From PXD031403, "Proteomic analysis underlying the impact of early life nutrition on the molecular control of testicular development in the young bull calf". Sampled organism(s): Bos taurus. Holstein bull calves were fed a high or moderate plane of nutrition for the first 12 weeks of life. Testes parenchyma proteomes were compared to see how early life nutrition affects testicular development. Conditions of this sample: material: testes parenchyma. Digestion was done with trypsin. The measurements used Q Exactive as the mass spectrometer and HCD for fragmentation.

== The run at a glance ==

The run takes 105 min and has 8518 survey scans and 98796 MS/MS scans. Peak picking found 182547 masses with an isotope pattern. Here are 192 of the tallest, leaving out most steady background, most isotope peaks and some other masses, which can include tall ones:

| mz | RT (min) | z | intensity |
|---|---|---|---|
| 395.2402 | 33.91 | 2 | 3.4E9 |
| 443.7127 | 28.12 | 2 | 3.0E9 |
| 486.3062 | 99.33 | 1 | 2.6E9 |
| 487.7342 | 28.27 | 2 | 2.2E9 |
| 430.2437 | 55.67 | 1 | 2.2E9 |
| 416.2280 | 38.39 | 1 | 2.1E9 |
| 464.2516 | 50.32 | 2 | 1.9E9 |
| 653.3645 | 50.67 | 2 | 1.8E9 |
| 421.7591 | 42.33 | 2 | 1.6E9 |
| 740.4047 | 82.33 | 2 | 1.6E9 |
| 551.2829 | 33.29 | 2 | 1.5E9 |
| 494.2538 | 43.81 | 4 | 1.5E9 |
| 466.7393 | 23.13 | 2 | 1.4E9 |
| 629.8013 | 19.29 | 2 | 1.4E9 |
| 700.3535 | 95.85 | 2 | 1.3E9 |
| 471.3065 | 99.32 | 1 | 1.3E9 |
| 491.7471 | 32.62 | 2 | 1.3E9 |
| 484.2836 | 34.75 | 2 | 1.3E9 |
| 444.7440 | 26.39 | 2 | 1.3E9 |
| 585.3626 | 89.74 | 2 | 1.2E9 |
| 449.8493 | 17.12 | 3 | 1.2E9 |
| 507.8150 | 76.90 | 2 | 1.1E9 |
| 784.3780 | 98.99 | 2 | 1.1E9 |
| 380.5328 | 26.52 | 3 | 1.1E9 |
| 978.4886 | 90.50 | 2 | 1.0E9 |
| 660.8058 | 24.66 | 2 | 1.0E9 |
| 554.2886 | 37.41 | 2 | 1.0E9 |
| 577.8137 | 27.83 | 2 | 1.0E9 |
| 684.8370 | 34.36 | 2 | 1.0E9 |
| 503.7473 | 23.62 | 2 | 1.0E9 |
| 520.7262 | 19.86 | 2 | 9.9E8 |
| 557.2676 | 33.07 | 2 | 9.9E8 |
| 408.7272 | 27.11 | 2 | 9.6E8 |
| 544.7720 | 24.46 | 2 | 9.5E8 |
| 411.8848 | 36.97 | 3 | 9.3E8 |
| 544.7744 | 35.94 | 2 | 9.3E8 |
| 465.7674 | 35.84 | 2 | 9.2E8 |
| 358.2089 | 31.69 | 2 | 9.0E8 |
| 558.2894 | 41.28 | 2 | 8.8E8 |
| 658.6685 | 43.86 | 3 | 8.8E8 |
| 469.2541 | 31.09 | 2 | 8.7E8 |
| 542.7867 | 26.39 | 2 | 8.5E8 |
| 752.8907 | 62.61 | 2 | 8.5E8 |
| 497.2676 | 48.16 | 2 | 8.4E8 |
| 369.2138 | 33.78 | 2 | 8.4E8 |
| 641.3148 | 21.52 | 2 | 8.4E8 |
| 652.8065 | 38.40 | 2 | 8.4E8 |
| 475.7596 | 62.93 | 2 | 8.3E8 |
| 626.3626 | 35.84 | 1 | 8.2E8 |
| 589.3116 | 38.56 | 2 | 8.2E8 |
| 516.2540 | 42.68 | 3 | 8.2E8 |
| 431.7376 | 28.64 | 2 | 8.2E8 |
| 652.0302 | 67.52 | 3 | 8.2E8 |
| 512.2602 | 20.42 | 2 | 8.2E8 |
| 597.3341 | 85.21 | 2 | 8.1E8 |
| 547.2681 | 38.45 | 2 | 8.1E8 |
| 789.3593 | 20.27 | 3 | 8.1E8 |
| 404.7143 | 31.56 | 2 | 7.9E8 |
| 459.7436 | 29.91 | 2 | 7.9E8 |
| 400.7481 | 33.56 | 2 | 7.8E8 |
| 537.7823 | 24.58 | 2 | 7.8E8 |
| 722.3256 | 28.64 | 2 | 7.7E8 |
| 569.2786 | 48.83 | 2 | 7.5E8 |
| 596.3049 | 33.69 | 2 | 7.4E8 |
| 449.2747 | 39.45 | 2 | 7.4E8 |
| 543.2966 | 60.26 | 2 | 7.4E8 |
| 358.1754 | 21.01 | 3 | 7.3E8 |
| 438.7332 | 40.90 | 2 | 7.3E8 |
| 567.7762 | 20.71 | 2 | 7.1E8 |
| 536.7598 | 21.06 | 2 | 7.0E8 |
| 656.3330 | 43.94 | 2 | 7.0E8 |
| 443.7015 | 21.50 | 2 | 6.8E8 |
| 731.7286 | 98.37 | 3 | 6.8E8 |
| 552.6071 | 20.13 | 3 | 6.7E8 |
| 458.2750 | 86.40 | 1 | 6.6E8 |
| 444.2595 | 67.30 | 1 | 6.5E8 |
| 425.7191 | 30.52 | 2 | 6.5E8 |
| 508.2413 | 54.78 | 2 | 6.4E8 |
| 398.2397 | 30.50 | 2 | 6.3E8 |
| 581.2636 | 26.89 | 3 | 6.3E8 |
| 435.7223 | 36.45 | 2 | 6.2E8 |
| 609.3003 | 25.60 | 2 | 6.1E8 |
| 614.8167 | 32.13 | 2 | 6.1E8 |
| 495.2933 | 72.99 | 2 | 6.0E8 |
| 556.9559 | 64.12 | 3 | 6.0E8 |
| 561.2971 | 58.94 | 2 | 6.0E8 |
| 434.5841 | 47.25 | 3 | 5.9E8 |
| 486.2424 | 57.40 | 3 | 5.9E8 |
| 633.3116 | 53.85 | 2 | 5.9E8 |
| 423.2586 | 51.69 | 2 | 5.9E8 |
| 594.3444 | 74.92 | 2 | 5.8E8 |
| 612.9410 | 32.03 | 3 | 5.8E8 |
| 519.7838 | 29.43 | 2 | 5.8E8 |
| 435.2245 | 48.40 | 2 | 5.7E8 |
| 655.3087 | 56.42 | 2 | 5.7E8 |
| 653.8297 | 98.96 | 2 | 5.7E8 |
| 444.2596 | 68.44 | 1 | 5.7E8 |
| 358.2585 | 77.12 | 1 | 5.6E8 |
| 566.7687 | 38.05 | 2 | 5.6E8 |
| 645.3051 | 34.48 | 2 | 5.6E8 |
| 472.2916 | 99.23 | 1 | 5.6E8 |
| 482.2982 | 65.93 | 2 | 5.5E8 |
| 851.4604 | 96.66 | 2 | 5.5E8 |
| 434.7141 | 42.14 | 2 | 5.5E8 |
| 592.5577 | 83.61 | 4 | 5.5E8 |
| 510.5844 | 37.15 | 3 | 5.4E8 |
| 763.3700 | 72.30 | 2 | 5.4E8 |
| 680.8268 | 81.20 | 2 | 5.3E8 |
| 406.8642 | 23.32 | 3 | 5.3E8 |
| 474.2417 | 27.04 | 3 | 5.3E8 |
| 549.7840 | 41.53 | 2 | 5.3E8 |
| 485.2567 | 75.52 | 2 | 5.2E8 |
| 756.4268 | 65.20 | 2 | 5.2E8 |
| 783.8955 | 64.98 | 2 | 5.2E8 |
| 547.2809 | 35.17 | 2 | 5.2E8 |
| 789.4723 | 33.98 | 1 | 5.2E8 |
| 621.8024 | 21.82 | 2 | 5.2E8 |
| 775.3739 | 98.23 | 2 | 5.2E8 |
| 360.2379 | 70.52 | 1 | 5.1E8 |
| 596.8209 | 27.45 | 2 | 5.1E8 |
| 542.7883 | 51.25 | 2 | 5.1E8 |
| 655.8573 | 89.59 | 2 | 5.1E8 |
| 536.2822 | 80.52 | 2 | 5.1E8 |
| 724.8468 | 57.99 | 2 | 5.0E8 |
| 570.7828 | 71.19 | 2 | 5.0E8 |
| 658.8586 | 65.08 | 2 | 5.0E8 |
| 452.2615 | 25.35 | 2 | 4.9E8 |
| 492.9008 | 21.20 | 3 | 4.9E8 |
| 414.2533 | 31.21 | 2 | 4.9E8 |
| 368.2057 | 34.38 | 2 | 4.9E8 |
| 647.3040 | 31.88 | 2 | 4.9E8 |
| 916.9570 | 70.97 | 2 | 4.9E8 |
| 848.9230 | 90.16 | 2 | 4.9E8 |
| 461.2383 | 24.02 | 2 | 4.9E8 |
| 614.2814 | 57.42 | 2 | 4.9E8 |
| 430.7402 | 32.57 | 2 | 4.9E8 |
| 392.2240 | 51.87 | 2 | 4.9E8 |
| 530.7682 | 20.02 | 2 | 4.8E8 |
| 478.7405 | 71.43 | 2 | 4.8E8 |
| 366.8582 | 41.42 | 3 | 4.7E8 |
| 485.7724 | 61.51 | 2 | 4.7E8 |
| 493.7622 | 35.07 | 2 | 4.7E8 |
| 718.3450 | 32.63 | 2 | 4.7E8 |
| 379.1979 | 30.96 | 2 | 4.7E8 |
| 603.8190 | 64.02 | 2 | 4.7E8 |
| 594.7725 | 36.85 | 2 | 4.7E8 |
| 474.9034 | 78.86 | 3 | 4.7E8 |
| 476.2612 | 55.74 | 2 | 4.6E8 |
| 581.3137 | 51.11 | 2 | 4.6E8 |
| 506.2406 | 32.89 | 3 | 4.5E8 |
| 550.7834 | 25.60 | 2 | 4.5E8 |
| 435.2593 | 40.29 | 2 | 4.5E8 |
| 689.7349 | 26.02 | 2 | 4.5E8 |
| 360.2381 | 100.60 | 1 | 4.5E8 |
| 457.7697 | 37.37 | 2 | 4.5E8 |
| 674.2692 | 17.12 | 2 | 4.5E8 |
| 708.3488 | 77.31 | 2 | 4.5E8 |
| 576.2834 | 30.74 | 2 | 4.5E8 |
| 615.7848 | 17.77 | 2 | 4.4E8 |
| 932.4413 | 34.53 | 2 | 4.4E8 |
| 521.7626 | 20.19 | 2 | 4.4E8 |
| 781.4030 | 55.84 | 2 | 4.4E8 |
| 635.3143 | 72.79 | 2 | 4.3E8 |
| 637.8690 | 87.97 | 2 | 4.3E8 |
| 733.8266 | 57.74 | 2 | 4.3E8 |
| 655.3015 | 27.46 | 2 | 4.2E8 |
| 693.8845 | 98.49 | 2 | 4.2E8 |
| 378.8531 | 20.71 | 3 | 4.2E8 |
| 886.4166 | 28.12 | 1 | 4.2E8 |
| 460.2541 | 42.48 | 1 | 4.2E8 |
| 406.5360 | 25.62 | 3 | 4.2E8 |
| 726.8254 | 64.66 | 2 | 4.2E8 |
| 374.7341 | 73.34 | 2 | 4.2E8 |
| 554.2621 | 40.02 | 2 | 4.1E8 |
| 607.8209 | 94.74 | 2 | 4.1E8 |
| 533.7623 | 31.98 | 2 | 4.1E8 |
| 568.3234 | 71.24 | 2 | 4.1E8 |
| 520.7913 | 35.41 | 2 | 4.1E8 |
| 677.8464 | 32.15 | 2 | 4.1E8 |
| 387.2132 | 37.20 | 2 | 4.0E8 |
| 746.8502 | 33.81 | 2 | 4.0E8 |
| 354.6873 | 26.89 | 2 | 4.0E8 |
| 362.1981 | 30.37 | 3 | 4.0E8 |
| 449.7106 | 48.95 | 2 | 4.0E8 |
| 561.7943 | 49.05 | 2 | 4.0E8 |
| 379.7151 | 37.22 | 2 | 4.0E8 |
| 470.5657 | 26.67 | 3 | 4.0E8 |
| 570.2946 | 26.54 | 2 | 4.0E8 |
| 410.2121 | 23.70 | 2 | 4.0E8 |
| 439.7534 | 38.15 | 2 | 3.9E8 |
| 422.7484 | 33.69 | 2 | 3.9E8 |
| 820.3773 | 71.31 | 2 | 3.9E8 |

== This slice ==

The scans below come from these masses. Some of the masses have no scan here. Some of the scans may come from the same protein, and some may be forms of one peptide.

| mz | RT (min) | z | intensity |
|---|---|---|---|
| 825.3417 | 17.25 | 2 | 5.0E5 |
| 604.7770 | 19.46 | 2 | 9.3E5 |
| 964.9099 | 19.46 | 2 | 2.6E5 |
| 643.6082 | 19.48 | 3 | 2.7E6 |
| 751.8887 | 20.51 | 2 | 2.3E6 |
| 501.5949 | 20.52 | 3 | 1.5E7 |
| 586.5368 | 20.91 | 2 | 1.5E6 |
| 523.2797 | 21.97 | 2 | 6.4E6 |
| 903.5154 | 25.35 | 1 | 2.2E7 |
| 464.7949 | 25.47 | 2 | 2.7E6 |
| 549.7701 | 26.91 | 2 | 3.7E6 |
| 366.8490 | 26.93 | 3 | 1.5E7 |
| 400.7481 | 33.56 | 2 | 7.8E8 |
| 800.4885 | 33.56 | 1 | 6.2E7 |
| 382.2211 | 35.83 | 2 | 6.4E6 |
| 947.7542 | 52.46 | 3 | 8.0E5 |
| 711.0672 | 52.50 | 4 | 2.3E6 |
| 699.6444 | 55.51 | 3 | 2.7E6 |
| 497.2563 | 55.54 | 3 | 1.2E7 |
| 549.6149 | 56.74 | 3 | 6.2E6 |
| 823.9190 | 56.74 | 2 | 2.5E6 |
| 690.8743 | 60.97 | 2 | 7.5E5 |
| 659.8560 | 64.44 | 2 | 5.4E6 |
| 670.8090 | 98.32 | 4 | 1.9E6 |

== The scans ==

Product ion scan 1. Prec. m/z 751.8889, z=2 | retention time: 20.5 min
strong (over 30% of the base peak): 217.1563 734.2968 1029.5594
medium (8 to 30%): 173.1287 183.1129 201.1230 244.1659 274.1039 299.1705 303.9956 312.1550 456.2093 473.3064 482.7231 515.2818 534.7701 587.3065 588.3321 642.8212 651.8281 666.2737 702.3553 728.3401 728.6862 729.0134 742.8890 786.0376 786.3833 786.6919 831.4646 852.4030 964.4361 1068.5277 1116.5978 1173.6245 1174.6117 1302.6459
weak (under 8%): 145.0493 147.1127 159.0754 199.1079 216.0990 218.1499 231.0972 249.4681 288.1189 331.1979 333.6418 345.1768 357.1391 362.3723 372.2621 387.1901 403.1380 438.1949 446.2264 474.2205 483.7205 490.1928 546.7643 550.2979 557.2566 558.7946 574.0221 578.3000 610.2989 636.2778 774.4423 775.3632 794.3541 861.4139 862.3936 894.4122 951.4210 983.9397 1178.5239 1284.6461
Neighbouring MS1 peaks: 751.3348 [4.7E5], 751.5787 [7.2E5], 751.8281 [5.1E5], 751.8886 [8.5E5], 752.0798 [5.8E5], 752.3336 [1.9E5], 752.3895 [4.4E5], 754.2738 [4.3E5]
Possible sequences:
  VTEGSPTGSVDTKPK, probability 0.99
Ion assignments:
- y(1)+, 147.1127
- int. TG, 159.0754
- a(2)+, 173.1287
- b(2)-H2O+, 183.1129
- int. PT, 199.1079
- b(2)+, 201.1230
- int. TE, 231.0972
- y(2)+, 244.1659
- int. EGS, 274.1039
- int. TEG, 288.1189
- b(3)-H2O+, 312.1550
- int. DTK, 345.1768
- y(3)+, 372.2621
- b(4)+, 387.1901
- a(5)+, 446.2264
- b(5)-H2O+, 456.2093
- y(4)+, 473.3064
- b(5)+, 474.2205
- y(10)++, 515.2818
- int. PTGSVD, 557.2566
- y(11)++, 558.7946
- y(12)-H2O++, 578.3000
- y(12)++, 587.3065
- y(5)+, 588.3321
- y(13)-H2O++, 642.8212
- y(13)++, 651.8281
- y(14)++, 702.3553
- prec-H2O++, 742.8890
- y(7)+, 774.4423
- y(8)+, 831.4646
- y(10)+, 1029.5594
- y(11)+, 1116.5978
- y(12)+, 1173.6245
- y(13)-H2O+, 1284.6461
- y(13)+, 1302.6459

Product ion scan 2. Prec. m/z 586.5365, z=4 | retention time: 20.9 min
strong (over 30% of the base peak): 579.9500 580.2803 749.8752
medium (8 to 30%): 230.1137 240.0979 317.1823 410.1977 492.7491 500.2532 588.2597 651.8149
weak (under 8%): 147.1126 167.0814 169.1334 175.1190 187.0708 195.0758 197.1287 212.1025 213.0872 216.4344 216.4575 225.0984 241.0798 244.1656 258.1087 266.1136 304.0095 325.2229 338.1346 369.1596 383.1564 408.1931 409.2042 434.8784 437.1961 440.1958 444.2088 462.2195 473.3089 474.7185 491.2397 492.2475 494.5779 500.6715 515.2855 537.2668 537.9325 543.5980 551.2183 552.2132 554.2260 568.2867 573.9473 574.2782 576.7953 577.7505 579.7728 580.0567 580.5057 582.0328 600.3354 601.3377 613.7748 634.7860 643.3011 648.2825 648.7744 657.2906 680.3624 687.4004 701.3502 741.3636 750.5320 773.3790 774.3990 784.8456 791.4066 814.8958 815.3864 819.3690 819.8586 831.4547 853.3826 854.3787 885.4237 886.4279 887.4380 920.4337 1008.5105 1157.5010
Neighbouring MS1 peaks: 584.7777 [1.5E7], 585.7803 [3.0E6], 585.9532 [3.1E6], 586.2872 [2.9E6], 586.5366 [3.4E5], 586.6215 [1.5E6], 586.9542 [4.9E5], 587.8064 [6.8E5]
Possible sequences:
  SHDSQERVTEGSPTGSVDTKPK at M+1, probability 0.80
Ion assignments:
- y(1)+, 147.1126
- b(2)+, 225.0984
- y(2)+, 244.1656
- y(4)+, 473.3089
- y(10)++, 515.2855
- prec-NH3++++, 582.0328
- b(11)++, 613.7748
- b(12)-H2O++, 648.2825
- b(12)-NH3++, 648.7744
- b(12)++, 657.2906
- y(6)+, 687.4004
- b(15)++, 784.8456
- b(16)-H2O++, 819.3690
- b(16)-NH3++, 819.8586
- y(8)+, 831.4547

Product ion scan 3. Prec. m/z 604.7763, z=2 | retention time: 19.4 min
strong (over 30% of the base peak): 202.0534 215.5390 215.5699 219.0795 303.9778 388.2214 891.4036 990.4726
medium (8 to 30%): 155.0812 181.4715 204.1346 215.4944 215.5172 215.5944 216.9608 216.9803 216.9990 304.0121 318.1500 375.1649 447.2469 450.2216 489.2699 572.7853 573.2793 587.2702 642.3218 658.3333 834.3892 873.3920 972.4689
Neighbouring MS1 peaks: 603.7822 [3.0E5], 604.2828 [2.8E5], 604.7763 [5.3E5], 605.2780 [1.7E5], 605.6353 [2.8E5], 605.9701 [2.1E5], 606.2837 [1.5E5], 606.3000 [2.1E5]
Possible sequences:
  AM(+15.99)VGTEDTPGSK, probability 0.90
Ion assignments:
- b(2)-CH4SO+, 155.0812
- b(2)+, 219.0795
- b(3)+, 318.1500
- b(4)+, 375.1649
- y(4)+, 388.2214
- y(5)+, 489.2699
- y(6)-NH3+, 587.2702
- y(8)+, 834.3892
- y(9)-H2O+, 873.3920
- y(9)+, 891.4036
- y(10)-H2O+, 972.4689
- y(10)+, 990.4726

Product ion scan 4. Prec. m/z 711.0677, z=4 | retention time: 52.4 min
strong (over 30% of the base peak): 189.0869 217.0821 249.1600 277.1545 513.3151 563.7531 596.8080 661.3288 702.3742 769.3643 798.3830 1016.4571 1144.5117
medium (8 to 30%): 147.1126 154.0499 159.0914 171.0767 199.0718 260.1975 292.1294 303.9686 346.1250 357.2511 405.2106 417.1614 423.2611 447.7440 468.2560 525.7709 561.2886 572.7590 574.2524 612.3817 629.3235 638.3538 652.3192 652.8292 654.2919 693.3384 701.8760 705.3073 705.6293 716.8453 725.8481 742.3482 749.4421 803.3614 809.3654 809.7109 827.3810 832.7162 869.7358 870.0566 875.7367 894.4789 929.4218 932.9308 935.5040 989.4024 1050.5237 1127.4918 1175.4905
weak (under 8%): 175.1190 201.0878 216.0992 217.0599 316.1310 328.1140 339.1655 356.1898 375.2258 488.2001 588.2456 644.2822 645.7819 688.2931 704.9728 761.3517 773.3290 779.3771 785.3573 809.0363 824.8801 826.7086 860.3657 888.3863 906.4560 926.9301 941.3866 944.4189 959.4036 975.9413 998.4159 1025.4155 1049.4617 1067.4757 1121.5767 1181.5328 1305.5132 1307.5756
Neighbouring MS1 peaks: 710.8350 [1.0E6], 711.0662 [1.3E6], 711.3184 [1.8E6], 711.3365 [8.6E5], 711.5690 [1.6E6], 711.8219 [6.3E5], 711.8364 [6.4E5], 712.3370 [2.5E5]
Possible sequences:
  SEEAAEKDEWESEEAADGEHVPLAGR, probability 0.99
Ion assignments:
- immonium W, 159.0914
- y(1)+, 175.1190
- a(2)+, 189.0869
- b(2)-H2O+, 199.0718
- int. EA, 201.0878
- b(2)+, 217.0821
- int. EW, 316.1310
- b(3)-H2O+, 328.1140
- b(3)+, 346.1250
- y(7)++, 375.2258
- b(4)+, 417.1614
- y(9)++, 468.2560
- b(5)+, 488.2001
- y(5)+, 513.3151
- y(10)++, 525.7709
- y(11)++, 561.2886
- b(10)++, 588.2456
- y(12)++, 596.8080
- y(6)+, 612.3817
- y(13)-H2O++, 652.3192
- y(13)++, 661.3288
- y(14)-H2O++, 716.8453
- y(14)++, 725.8481
- y(20)+++, 742.3482
- y(7)+, 749.4421
- y(15)++, 769.3643
- y(21)+++, 785.3573
- y(22)+++, 809.0363
- y(16)-H2O++, 824.8801
- y(23)+++, 832.7162
- b(8)+, 860.3657
- y(24)+++, 875.7367
- y(17)++, 926.9301
- y(9)+, 935.5040
- b(9)+, 989.4024
- y(10)+, 1050.5237
- y(11)+, 1121.5767
- b(10)+, 1175.4905

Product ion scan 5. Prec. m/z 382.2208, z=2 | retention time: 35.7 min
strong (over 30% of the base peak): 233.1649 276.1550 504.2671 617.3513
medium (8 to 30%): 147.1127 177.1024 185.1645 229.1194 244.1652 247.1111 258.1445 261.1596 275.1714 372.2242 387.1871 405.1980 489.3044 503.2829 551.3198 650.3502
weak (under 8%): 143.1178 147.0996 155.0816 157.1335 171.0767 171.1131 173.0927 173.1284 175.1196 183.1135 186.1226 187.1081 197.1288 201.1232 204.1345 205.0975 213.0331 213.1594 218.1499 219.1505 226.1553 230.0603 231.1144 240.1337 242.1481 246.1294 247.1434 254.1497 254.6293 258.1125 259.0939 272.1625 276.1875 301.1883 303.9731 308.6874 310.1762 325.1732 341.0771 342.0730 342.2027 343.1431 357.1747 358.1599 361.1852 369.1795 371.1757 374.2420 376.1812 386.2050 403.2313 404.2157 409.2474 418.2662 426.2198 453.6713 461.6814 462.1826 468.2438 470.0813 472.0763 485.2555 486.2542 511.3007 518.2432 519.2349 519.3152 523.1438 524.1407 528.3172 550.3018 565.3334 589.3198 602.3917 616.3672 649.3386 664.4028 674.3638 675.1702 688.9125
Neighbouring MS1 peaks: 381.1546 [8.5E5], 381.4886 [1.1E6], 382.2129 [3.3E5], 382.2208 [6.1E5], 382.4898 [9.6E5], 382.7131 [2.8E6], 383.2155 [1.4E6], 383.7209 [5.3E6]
Possible sequences:
  LFVEAGK, probability 0.99
Ion assignments:
- y(1)+, 147.1127
- y(2)-H2O+, 186.1226
- y(2)-NH3+, 187.1081
- y(2)+, 204.1345
- a(2)+, 233.1649
- y(3)-NH3+, 258.1445
- b(2)+, 261.1596
- y(3)+, 275.1714
- int. VEAG, 357.1747
- y(4)-H2O+, 386.2050
- y(4)-NH3+, 387.1871
- y(4)+, 404.2157
- y(5)-NH3+, 486.2542
- y(5)+, 503.2829
- y(6)+, 650.3502

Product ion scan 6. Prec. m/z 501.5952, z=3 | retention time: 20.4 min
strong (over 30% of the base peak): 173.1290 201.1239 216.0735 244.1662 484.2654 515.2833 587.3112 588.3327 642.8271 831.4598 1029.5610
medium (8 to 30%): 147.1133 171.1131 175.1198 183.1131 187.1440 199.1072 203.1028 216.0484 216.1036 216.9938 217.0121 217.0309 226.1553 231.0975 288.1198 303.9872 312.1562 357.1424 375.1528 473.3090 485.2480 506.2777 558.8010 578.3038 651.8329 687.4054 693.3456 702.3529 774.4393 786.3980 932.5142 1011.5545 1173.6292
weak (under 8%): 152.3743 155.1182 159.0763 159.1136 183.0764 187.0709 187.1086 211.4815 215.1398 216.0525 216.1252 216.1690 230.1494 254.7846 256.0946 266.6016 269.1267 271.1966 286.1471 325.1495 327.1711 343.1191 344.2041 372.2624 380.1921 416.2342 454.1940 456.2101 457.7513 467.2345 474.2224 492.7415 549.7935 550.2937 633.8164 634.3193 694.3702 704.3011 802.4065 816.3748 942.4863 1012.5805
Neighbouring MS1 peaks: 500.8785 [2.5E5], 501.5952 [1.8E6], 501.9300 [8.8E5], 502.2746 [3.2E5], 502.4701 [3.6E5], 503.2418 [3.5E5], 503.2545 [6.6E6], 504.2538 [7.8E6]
Same neutral mass as scan 1, in a different charge state and at about the same time. The peaks in common include scan 1's y(7)+, y(8)+, y(10)+, y(10)++, y(11)++, y(12)++, y(13)++ and y(14)++.
Possible sequences:
  VTEGSPTGSVDTKPK, probability 0.99
Ion assignments:
- y(1)+, 147.1133
- int. TG, 159.0763
- int. SV-CO, 159.1136
- int. PT-CO, 171.1131
- a(2)+, 173.1290
- b(2)-H2O+, 183.1131
- int. EG, 187.0709
- int. SV, 187.1086
- int. PT, 199.1072
- b(2)+, 201.1239
- int. TE-CO, 203.1028
- y(2)-H2O+, 226.1553
- int. TK, 230.1494
- int. TE, 231.0975
- y(2)+, 244.1662
- int. TEG, 288.1198
- b(3)-H2O+, 312.1562
- y(6)++, 344.2041
- y(3)+, 372.2624
- int. TEGS, 375.1528
- y(8)++, 416.2342
- b(5)-H2O+, 456.2101
- y(9)-H2O++, 457.7513
- y(4)+, 473.3090
- b(5)+, 474.2224
- y(10)-H2O++, 506.2777
- y(10)++, 515.2833
- y(11)-H2O++, 549.7935
- y(11)-NH3++, 550.2937
- y(11)++, 558.8010
- y(12)-H2O++, 578.3038
- y(12)++, 587.3112
- y(5)+, 588.3327
- y(13)-H2O++, 642.8271
- y(13)++, 651.8329
- y(6)+, 687.4054
- y(14)-H2O++, 693.3456
- y(14)++, 702.3529
- y(7)+, 774.4393
- b(9)+, 816.3748
- y(8)+, 831.4598
- y(9)+, 932.5142
- y(10)-H2O+, 1011.5545
- y(10)+, 1029.5610

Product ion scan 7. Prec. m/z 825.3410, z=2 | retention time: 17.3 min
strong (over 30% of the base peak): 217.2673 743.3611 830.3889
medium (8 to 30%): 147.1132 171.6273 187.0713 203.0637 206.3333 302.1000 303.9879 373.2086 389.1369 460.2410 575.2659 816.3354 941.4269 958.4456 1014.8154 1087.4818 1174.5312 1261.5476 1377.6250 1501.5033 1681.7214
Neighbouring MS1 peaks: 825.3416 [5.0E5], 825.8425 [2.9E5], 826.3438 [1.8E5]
Possible sequences:
  GEDSSSEQSPADSPEK, probability 0.99
Ion assignments:
- y(1)+, 147.1132
- b(2)+, 187.0713
- b(3)+, 302.1000
- y(3)+, 373.2086
- b(4)+, 389.1369
- y(4)+, 460.2410
- y(5)+, 575.2659
- y(7)+, 743.3611
- prec-H2O++, 816.3354
- y(8)+, 830.3889
- y(9)-NH3+, 941.4269
- y(9)+, 958.4456
- y(10)+, 1087.4818
- y(11)+, 1174.5312
- y(12)+, 1261.5476

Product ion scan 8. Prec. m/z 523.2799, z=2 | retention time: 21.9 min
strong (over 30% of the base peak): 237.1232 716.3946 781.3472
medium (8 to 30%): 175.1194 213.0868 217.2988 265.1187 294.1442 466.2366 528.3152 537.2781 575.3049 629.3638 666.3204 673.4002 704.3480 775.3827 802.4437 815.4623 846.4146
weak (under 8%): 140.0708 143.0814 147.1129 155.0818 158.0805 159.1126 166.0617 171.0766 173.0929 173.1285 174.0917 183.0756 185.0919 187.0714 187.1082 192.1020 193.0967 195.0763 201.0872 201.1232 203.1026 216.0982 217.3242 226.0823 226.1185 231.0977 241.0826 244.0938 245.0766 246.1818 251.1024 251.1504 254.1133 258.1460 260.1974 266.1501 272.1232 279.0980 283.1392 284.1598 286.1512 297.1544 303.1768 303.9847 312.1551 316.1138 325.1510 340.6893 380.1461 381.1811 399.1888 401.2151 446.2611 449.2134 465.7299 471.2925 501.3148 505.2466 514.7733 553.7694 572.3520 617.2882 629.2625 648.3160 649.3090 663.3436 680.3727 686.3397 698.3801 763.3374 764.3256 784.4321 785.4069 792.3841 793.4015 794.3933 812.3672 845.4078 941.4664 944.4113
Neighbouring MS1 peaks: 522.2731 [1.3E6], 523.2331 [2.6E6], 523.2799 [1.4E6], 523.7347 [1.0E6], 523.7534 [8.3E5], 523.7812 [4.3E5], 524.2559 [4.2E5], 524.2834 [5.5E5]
Possible sequences:
  ETVSTGPQVK, probability 0.99
Ion assignments:
- y(1)+, 147.1129
- a(2)+, 203.1026
- b(2)-H2O+, 213.0868
- b(2)+, 231.0977
- y(2)+, 246.1818
- b(3)-H2O+, 312.1551
- b(4)-H2O+, 399.1888
- y(4)+, 471.2925
- y(5)+, 528.3152
- y(6)+, 629.3638
- y(7)-H2O+, 698.3801
- y(7)+, 716.3946
- y(8)+, 815.4623
Probably co-isolated: TYDEAYQR (2+, m/z 523.23): y(1)+ 175.1194, b(2)+ 265.1187, y(2)+ 303.1768, b(3)+ 380.1461, y(4)+ 537.2781, y(5)+ 666.3204, y(6)+ 781.3472, y(7)+ 944.4113

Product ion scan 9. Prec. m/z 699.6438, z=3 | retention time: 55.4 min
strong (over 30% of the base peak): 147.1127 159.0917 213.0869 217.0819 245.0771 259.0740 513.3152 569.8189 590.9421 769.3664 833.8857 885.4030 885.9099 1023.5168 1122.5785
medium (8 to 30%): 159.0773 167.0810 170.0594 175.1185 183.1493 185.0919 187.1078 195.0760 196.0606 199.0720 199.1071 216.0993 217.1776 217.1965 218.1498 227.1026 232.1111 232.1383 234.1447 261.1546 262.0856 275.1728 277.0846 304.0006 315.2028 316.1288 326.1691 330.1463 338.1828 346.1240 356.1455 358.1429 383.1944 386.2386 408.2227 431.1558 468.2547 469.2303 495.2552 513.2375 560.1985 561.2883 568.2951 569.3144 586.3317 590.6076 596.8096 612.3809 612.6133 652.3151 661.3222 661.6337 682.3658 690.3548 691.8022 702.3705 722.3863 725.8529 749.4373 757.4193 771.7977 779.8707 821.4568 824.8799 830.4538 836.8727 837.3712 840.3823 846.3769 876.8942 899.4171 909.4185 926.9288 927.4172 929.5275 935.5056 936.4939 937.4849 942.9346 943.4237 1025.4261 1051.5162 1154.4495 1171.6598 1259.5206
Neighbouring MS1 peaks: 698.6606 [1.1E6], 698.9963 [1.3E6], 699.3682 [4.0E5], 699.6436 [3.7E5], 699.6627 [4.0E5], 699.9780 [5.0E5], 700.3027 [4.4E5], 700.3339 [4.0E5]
Relative to scan 4, the neutral mass is about 744.33 Da lighter. Recurring here: that scan's y(9)+, y(9)++, y(11)++, y(12)++, y(13)++, y(14)++, y(15)++ and y(17)++. Moved by the same mass: that scan's b(9)+ to 245.0771 (b(2)+ here), b(10)+ to 431.1558 (b(3)+ here).
Possible sequences:
  DEWESEEAADGEHVPLAGR, probability 0.99
Ion assignments:
- immonium W, 159.0917
- y(1)+, 175.1185
- a(2)+, 217.0819
- y(2)+, 232.1383
- b(2)+, 245.0771
- int. ESE, 346.1240
- b(3)+, 431.1558
- y(9)++, 468.2547
- y(5)+, 513.3152
- b(4)+, 560.1985
- y(11)++, 561.2883
- y(12)++, 596.8096
- y(6)+, 612.3809
- y(13)-H2O++, 652.3151
- y(13)++, 661.3222
- y(14)++, 725.8529
- y(7)+, 749.4373
- y(15)++, 769.3664
- y(16)-H2O++, 824.8799
- y(16)++, 833.8857
- y(17)++, 926.9288
- y(9)+, 935.5056

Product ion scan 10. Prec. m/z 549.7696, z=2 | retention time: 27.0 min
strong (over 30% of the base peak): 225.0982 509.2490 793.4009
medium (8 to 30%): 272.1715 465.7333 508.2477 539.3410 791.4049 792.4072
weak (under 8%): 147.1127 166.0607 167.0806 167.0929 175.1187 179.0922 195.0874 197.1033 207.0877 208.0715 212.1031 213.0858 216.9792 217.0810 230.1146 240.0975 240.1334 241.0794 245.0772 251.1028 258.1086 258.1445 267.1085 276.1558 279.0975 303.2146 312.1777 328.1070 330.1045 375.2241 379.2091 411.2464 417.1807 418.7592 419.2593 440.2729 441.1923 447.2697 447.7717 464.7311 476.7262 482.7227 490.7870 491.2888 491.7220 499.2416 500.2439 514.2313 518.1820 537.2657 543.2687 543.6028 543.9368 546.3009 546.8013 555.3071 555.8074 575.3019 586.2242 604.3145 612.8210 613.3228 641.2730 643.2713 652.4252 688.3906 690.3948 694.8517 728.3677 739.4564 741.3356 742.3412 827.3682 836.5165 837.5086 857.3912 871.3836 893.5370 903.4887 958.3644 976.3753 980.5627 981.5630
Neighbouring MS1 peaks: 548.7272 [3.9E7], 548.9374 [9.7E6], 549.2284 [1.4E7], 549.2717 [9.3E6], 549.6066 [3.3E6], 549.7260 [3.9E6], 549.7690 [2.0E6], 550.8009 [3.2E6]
Possible sequences:
  LQHEGFDPR, probability 0.90
Ion assignments:
- y(1)+, 175.1187
- y(2)+, 272.1715
- b(3)+, 379.2091
- b(4)+, 508.2477
- b(7)+, 827.3682
- y(7)+, 857.3912
Probably co-isolated: QEYDESGPSIVHRK (3+, m/z 548.94): y(1)+ 147.1127, b(2)+ 258.1086, y(2)+ 303.2146, y(3)+ 440.2729, y(4)+ 539.3410, y(5)+ 652.4252, y(6)+ 739.4564, y(8)+ 893.5370, y(9)+ 980.5627

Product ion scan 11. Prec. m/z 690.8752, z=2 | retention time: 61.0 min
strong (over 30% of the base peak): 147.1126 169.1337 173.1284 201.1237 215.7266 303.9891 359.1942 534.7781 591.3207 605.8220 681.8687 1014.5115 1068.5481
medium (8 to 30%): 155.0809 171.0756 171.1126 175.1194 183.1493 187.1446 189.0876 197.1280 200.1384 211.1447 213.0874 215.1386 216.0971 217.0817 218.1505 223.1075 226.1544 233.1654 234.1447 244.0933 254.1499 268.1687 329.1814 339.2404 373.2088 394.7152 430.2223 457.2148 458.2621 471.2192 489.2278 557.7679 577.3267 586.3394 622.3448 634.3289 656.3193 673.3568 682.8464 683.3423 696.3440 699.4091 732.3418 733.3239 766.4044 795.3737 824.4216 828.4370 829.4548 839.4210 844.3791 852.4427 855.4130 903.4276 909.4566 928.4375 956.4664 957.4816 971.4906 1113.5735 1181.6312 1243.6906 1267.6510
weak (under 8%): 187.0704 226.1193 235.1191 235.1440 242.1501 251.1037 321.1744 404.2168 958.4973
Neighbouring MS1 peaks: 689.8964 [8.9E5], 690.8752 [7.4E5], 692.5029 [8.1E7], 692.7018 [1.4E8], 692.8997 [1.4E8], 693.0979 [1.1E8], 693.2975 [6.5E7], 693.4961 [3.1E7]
Possible sequences:
  IGPVGEELQVPDK, probability 0.99
Ion assignments:
- y(1)+, 147.1126
- b(2)+, 171.1126
- int. GPV, 254.1499
- b(3)+, 268.1687
- y(3)+, 359.1942
- y(4)+, 458.2621
- y(11)++, 605.8220
- y(12)++, 634.3289
- prec-H2O++, 681.8687
- y(6)+, 699.4091
- y(7)+, 828.4370
- y(8)+, 957.4816
- y(9)+, 1014.5115
- y(10)+, 1113.5735
- y(12)+, 1267.6510

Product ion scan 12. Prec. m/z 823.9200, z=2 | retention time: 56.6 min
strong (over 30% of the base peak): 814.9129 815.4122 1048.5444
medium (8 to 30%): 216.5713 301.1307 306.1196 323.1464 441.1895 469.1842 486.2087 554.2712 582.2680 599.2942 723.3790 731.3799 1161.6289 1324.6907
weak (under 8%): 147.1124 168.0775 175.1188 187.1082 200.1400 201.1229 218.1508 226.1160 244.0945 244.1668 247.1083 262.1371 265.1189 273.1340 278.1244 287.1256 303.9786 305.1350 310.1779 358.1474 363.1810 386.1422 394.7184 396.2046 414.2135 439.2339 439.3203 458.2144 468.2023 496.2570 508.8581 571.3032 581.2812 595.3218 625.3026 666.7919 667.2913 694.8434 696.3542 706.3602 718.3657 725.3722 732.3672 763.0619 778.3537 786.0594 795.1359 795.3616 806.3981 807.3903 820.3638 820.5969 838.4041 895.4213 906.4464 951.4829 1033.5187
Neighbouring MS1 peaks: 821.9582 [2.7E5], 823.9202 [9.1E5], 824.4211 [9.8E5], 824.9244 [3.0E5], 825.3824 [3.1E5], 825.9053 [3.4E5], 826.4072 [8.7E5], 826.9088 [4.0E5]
Possible sequences:
  QGHYLPLDQGVYTR, probability 0.99
Ion assignments:
- b(2)-H2O+, 168.0775
- y(1)+, 175.1188
- int. DQ, 244.0945
- int. YT-H2O, 247.1083
- int. YT, 265.1189
- int. HY-CO, 273.1340
- int. HY, 301.1307
- b(3)-H2O+, 305.1350
- b(3)-NH3+, 306.1196
- b(3)+, 323.1464
- int. HYL, 414.2135
- y(3)+, 439.2339
- a(4)+, 458.2144
- b(4)-H2O+, 468.2023
- b(4)-NH3+, 469.1842
- b(4)+, 486.2087
- a(5)+, 571.3032
- b(5)-H2O+, 581.2812
- b(5)-NH3+, 582.2680
- y(5)+, 595.3218
- b(5)+, 599.2942
- b(6)+, 696.3542
- y(6)-NH3+, 706.3602
- y(6)+, 723.3790
- y(12)++, 731.3799
- prec-H2O++, 814.9129
- prec-NH3++, 815.4122
- y(7)+, 838.4041
- b(8)-H2O+, 906.4464
- y(8)+, 951.4829
- y(9)+, 1048.5444
- y(10)+, 1161.6289
- y(11)+, 1324.6907

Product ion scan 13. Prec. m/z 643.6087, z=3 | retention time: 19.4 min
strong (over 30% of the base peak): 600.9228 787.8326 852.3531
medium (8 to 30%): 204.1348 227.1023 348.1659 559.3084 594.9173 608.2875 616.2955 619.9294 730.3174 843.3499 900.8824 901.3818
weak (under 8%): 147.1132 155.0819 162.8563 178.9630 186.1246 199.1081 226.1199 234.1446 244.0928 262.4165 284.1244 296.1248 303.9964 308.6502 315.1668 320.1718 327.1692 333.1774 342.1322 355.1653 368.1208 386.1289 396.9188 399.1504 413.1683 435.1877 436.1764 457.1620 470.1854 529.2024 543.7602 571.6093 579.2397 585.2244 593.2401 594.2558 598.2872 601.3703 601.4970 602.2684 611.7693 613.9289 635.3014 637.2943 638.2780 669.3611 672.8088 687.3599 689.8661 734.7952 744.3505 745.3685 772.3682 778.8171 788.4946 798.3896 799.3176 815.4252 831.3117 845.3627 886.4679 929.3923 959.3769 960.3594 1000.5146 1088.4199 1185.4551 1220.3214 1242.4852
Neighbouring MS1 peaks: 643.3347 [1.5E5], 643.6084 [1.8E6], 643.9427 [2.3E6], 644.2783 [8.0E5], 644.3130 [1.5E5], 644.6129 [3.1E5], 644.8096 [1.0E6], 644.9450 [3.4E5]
Possible sequences:
  AGPEDDEERGEGAPGEEGK, probability 0.99
Ion assignments:
- y(1)+, 147.1132
- int. GP, 155.0819
- y(2)-H2O+, 186.1246
- int. PE-CO, 199.1081
- y(2)+, 204.1348
- b(3)+, 226.1199
- int. PE, 227.1023
- int. GEG, 244.0928
- int. GPE, 284.1244
- y(6)++, 308.6502
- y(3)-H2O+, 315.1668
- a(4)+, 327.1692
- y(3)+, 333.1774
- int. PED, 342.1322
- b(4)+, 355.1653
- int. GPED, 399.1504
- int. PGEE, 413.1683
- b(5)+, 470.1854
- y(11)++, 543.7602
- b(6)+, 585.2244
- b(11)++, 593.2401
- y(6)-H2O+, 598.2872
- y(17)+++, 600.9228
- y(12)++, 608.2875
- y(6)+, 616.2955
- y(18)+++, 619.9294
- y(13)++, 672.8088
- y(14)++, 730.3174
- y(8)+, 744.3505
- y(15)-H2O++, 778.8171
- y(15)++, 787.8326
- y(16)-H2O++, 843.3499
- y(16)++, 852.3531
- y(17)++, 900.8824
- y(17)++ M+1, 901.3818
- y(18)++, 929.3923
- b(11)+, 1185.4551
- b(12)+, 1242.4852

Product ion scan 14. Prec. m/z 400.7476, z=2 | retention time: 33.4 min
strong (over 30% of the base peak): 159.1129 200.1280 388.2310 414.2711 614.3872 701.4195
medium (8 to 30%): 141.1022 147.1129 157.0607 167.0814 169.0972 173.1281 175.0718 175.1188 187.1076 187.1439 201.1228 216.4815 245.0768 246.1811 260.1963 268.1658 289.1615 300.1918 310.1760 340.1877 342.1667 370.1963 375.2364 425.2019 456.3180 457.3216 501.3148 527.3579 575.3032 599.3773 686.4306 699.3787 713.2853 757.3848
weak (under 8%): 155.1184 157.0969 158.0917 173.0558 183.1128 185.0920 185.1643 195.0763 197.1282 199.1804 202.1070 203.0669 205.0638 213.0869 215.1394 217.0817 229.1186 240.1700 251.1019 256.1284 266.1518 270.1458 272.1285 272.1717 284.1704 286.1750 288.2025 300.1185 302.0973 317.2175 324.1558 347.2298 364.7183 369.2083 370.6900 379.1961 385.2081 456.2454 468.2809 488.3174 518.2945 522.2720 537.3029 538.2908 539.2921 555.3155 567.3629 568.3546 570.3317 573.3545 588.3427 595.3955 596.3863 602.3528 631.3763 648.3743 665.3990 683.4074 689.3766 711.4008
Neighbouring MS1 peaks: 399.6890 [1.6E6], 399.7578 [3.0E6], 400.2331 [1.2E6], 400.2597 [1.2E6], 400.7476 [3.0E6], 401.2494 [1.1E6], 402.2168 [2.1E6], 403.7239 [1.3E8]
Possible sequences:
  VSSLPAVK, probability 0.99
Ion assignments:
- y(1)+, 147.1129
- a(2)+, 159.1129
- b(2)-H2O+, 169.0972
- b(2)+, 187.1076
- y(2)+, 246.1811
- b(3)-H2O+, 256.1284
- int. PAV, 268.1658
- y(3)-NH3+, 300.1918
- y(3)+, 317.2175
- int. SSLP, 385.2081
- y(4)+, 414.2711
- y(5)+, 527.3579
- b(6)-H2O+, 537.3029
- b(6)+, 555.3155
- y(6)+, 614.3872
- y(7)-H2O+, 683.4074
- y(7)+, 701.4195

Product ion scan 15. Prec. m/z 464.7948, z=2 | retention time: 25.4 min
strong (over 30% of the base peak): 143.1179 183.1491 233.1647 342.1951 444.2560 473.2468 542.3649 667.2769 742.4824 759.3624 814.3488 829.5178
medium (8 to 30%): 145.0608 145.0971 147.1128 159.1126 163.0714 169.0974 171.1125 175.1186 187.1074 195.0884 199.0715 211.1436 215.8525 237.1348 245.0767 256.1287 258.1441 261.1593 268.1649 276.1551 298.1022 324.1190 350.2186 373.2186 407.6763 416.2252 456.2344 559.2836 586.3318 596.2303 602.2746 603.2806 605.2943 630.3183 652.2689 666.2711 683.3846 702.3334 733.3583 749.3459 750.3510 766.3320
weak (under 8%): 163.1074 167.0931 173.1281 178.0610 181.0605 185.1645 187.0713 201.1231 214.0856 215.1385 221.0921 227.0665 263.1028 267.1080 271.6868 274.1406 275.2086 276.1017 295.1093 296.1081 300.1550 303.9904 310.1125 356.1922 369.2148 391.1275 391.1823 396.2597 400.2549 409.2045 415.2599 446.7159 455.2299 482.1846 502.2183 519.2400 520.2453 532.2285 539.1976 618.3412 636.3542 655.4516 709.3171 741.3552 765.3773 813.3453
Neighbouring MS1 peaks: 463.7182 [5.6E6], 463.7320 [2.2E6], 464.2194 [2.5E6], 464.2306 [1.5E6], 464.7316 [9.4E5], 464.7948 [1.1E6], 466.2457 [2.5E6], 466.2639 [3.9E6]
Compared with scan 14, this peptide measures about 128.09 Da heavier. The peaks in common include that scan's b(2)+ and y(1)+. Moved by the same mass: that scan's y(4)+ to 542.3649 (y(5)+ here), y(5)+ to 655.4516 (y(6)+ here), y(6)+ to 742.4824 (y(7)+ here), y(7)+ to 829.5178 (y(8)+ here).
Possible sequences:
  VSSLPAVKK, probability 0.90
Ion assignments:
- y(1)+, 147.1128
- a(2)+, 159.1126
- b(2)-H2O+, 169.0974
- b(2)+, 187.1074
- b(3)-H2O+, 256.1287
- y(5)++, 271.6868
- b(3)+, 274.1406
- y(2)+, 275.2086
- b(4)-H2O+, 369.2148
- y(8)++, 415.2599
- y(5)+, 542.3649
- y(6)+, 655.4516
- y(7)+, 742.4824
- y(8)+, 829.5178
Probably co-isolated: YGLNM(+15.99)C(+57.02)R (2+, m/z 465.20): y(1)+ 175.1186, b(2)+ 221.0921, y(3)+ 482.1846, y(4)+ 596.2303, y(5)+ 709.3171, y(6)+ 766.3320

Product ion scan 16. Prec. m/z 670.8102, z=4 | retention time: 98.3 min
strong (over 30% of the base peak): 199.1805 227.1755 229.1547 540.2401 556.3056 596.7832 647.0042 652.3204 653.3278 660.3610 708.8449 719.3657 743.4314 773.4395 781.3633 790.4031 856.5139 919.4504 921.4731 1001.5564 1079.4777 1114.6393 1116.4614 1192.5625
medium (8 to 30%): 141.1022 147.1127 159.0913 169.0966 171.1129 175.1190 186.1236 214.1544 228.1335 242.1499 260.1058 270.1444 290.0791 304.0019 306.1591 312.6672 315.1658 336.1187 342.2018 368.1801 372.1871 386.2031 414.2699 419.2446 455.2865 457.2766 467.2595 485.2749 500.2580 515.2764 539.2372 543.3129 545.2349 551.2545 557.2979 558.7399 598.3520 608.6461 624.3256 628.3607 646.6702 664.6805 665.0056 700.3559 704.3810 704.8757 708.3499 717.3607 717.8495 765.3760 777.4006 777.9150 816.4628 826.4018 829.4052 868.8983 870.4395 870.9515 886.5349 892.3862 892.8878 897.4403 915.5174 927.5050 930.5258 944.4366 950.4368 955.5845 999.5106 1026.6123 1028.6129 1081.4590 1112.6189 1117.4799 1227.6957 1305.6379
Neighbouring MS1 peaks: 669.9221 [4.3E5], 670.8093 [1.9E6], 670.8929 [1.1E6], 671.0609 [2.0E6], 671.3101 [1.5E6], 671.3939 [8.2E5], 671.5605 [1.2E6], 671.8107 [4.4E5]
Possible sequences:
  MVHNGIEYGDMQLIC(+57.02)EAYHLMR, probability 0.99
Ion assignments:
- y(1)+, 175.1190
- y(4)-NH3++, 270.1444
- y(2)+, 306.1591
- int. YGD, 336.1187
- b(3)+, 368.1801
- y(3)+, 419.2446
- b(5)+, 539.2372
- y(8)++, 540.2401
- y(4)+, 556.3056
- b(10)++, 558.7399
- y(9)++, 596.7832
- a(6)+, 624.3256
- b(6)+, 652.3204
- y(10)++, 653.3278
- y(11)-H2O++, 708.3499
- y(11)-NH3++, 708.8449
- y(11)++, 717.3607
- y(5)+, 719.3657
- b(7)+, 781.3633
- y(6)+, 790.4031
- y(14)++, 868.8983
- y(7)+, 919.4504
- b(8)+, 944.4366
- y(15)++, 950.4368
- y(8)+, 1079.4777
- b(10)+, 1116.4614
- y(9)+, 1192.5625
- y(10)+, 1305.6379
Probably co-isolated: LGGSAVISLEGKPL (2+, m/z 670.89): b(2)+ 171.1129, b(3)+ 228.1335, y(2)+ 229.1547, b(4)+ 315.1658, b(5)+ 386.2031, y(4)+ 414.2699, b(6)+ 485.2749, y(5)+ 543.3129, b(7)+ 598.3520, y(7)+ 743.4314, y(8)+ 856.5139, y(9)+ 955.5845, y(13)+ 1227.6957

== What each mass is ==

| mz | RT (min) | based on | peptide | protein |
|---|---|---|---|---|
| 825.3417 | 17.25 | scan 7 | GEDSSSEQSPADSPEK | SLCO2B1 |
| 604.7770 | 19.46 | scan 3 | AM(+15.99)VGTEDTPGSK | SLCO2B1 |
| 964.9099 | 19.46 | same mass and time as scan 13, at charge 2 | AGPEDDEERGEGAPGEEGK | ZC3H18 |
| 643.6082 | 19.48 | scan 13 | AGPEDDEERGEGAPGEEGK | ZC3H18 |
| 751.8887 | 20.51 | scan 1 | VTEGSPTGSVDTKPK | JSRP1 |
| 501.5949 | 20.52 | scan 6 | VTEGSPTGSVDTKPK | JSRP1 |
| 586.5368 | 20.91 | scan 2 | SHDSQERVTEGSPTGSVDTKPK at M+1 (uncertain) | JSRP1, if the peptide is right |
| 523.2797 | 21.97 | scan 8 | ETVSTGPQVK | ZC3H18 |
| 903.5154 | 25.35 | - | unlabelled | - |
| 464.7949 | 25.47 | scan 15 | VSSLPAVKK | GSTA2 |
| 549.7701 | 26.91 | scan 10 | LQHEGFDPR | SLC27A1 |
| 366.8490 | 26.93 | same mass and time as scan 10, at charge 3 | LQHEGFDPR | SLC27A1 |
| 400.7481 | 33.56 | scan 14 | VSSLPAVK | GSTA2 |
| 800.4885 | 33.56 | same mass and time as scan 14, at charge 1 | VSSLPAVK | GSTA2 |
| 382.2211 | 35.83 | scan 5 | LFVEAGK | MRPS23 |
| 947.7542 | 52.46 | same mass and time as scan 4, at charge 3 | SEEAAEKDEWESEEAADGEHVPLAGR | JSRP1 |
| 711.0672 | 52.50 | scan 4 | SEEAAEKDEWESEEAADGEHVPLAGR | JSRP1 |
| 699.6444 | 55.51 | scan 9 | DEWESEEAADGEHVPLAGR | JSRP1 |
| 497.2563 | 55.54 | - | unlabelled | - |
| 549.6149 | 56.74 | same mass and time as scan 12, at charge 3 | QGHYLPLDQGVYTR | SLC27A1 |
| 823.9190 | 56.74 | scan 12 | QGHYLPLDQGVYTR | SLC27A1 |
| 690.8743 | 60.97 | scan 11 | IGPVGEELQVPDK | SLCO2B1 |
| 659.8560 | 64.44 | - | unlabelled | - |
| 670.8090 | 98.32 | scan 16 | MVHNGIEYGDMQLIC(+57.02)EAYHLMR | PGD |

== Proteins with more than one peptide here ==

- Scans 1, 4, 6 and 9: 3 peptides of Junctional sarcoplasmic reticulum protein 1 (JSRP1, Q2YDF7). These scans cover residues 58-72 and 210-235 of its 337 residues. Scan 2 may belong here too.
- Scans 3, 7 and 11: 3 peptides of Solute carrier organic anion transporter family member (SLCO2B1, A0AAA9SAU6). These scans cover residues 13-25, 29-40 and 333-348 of its 716 residues.
- Scans 8 and 13: 2 peptides of Zinc finger CCCH-type containing 18 (ZC3H18, G3MX37). These scans cover residues 136-154 and 508-517 of its 960 residues.
- Scans 10 and 12: 2 peptides of Long-chain fatty acid transport protein 1 (SLC27A1, Q3ZKN0). These scans cover residues 604-612 and 625-638 of its 646 residues.
- Scans 14 and 15: 2 peptides of Glutathione S-transferase A2 (GSTA2, O18879). These scans cover residues 188-196 of its 223 residues.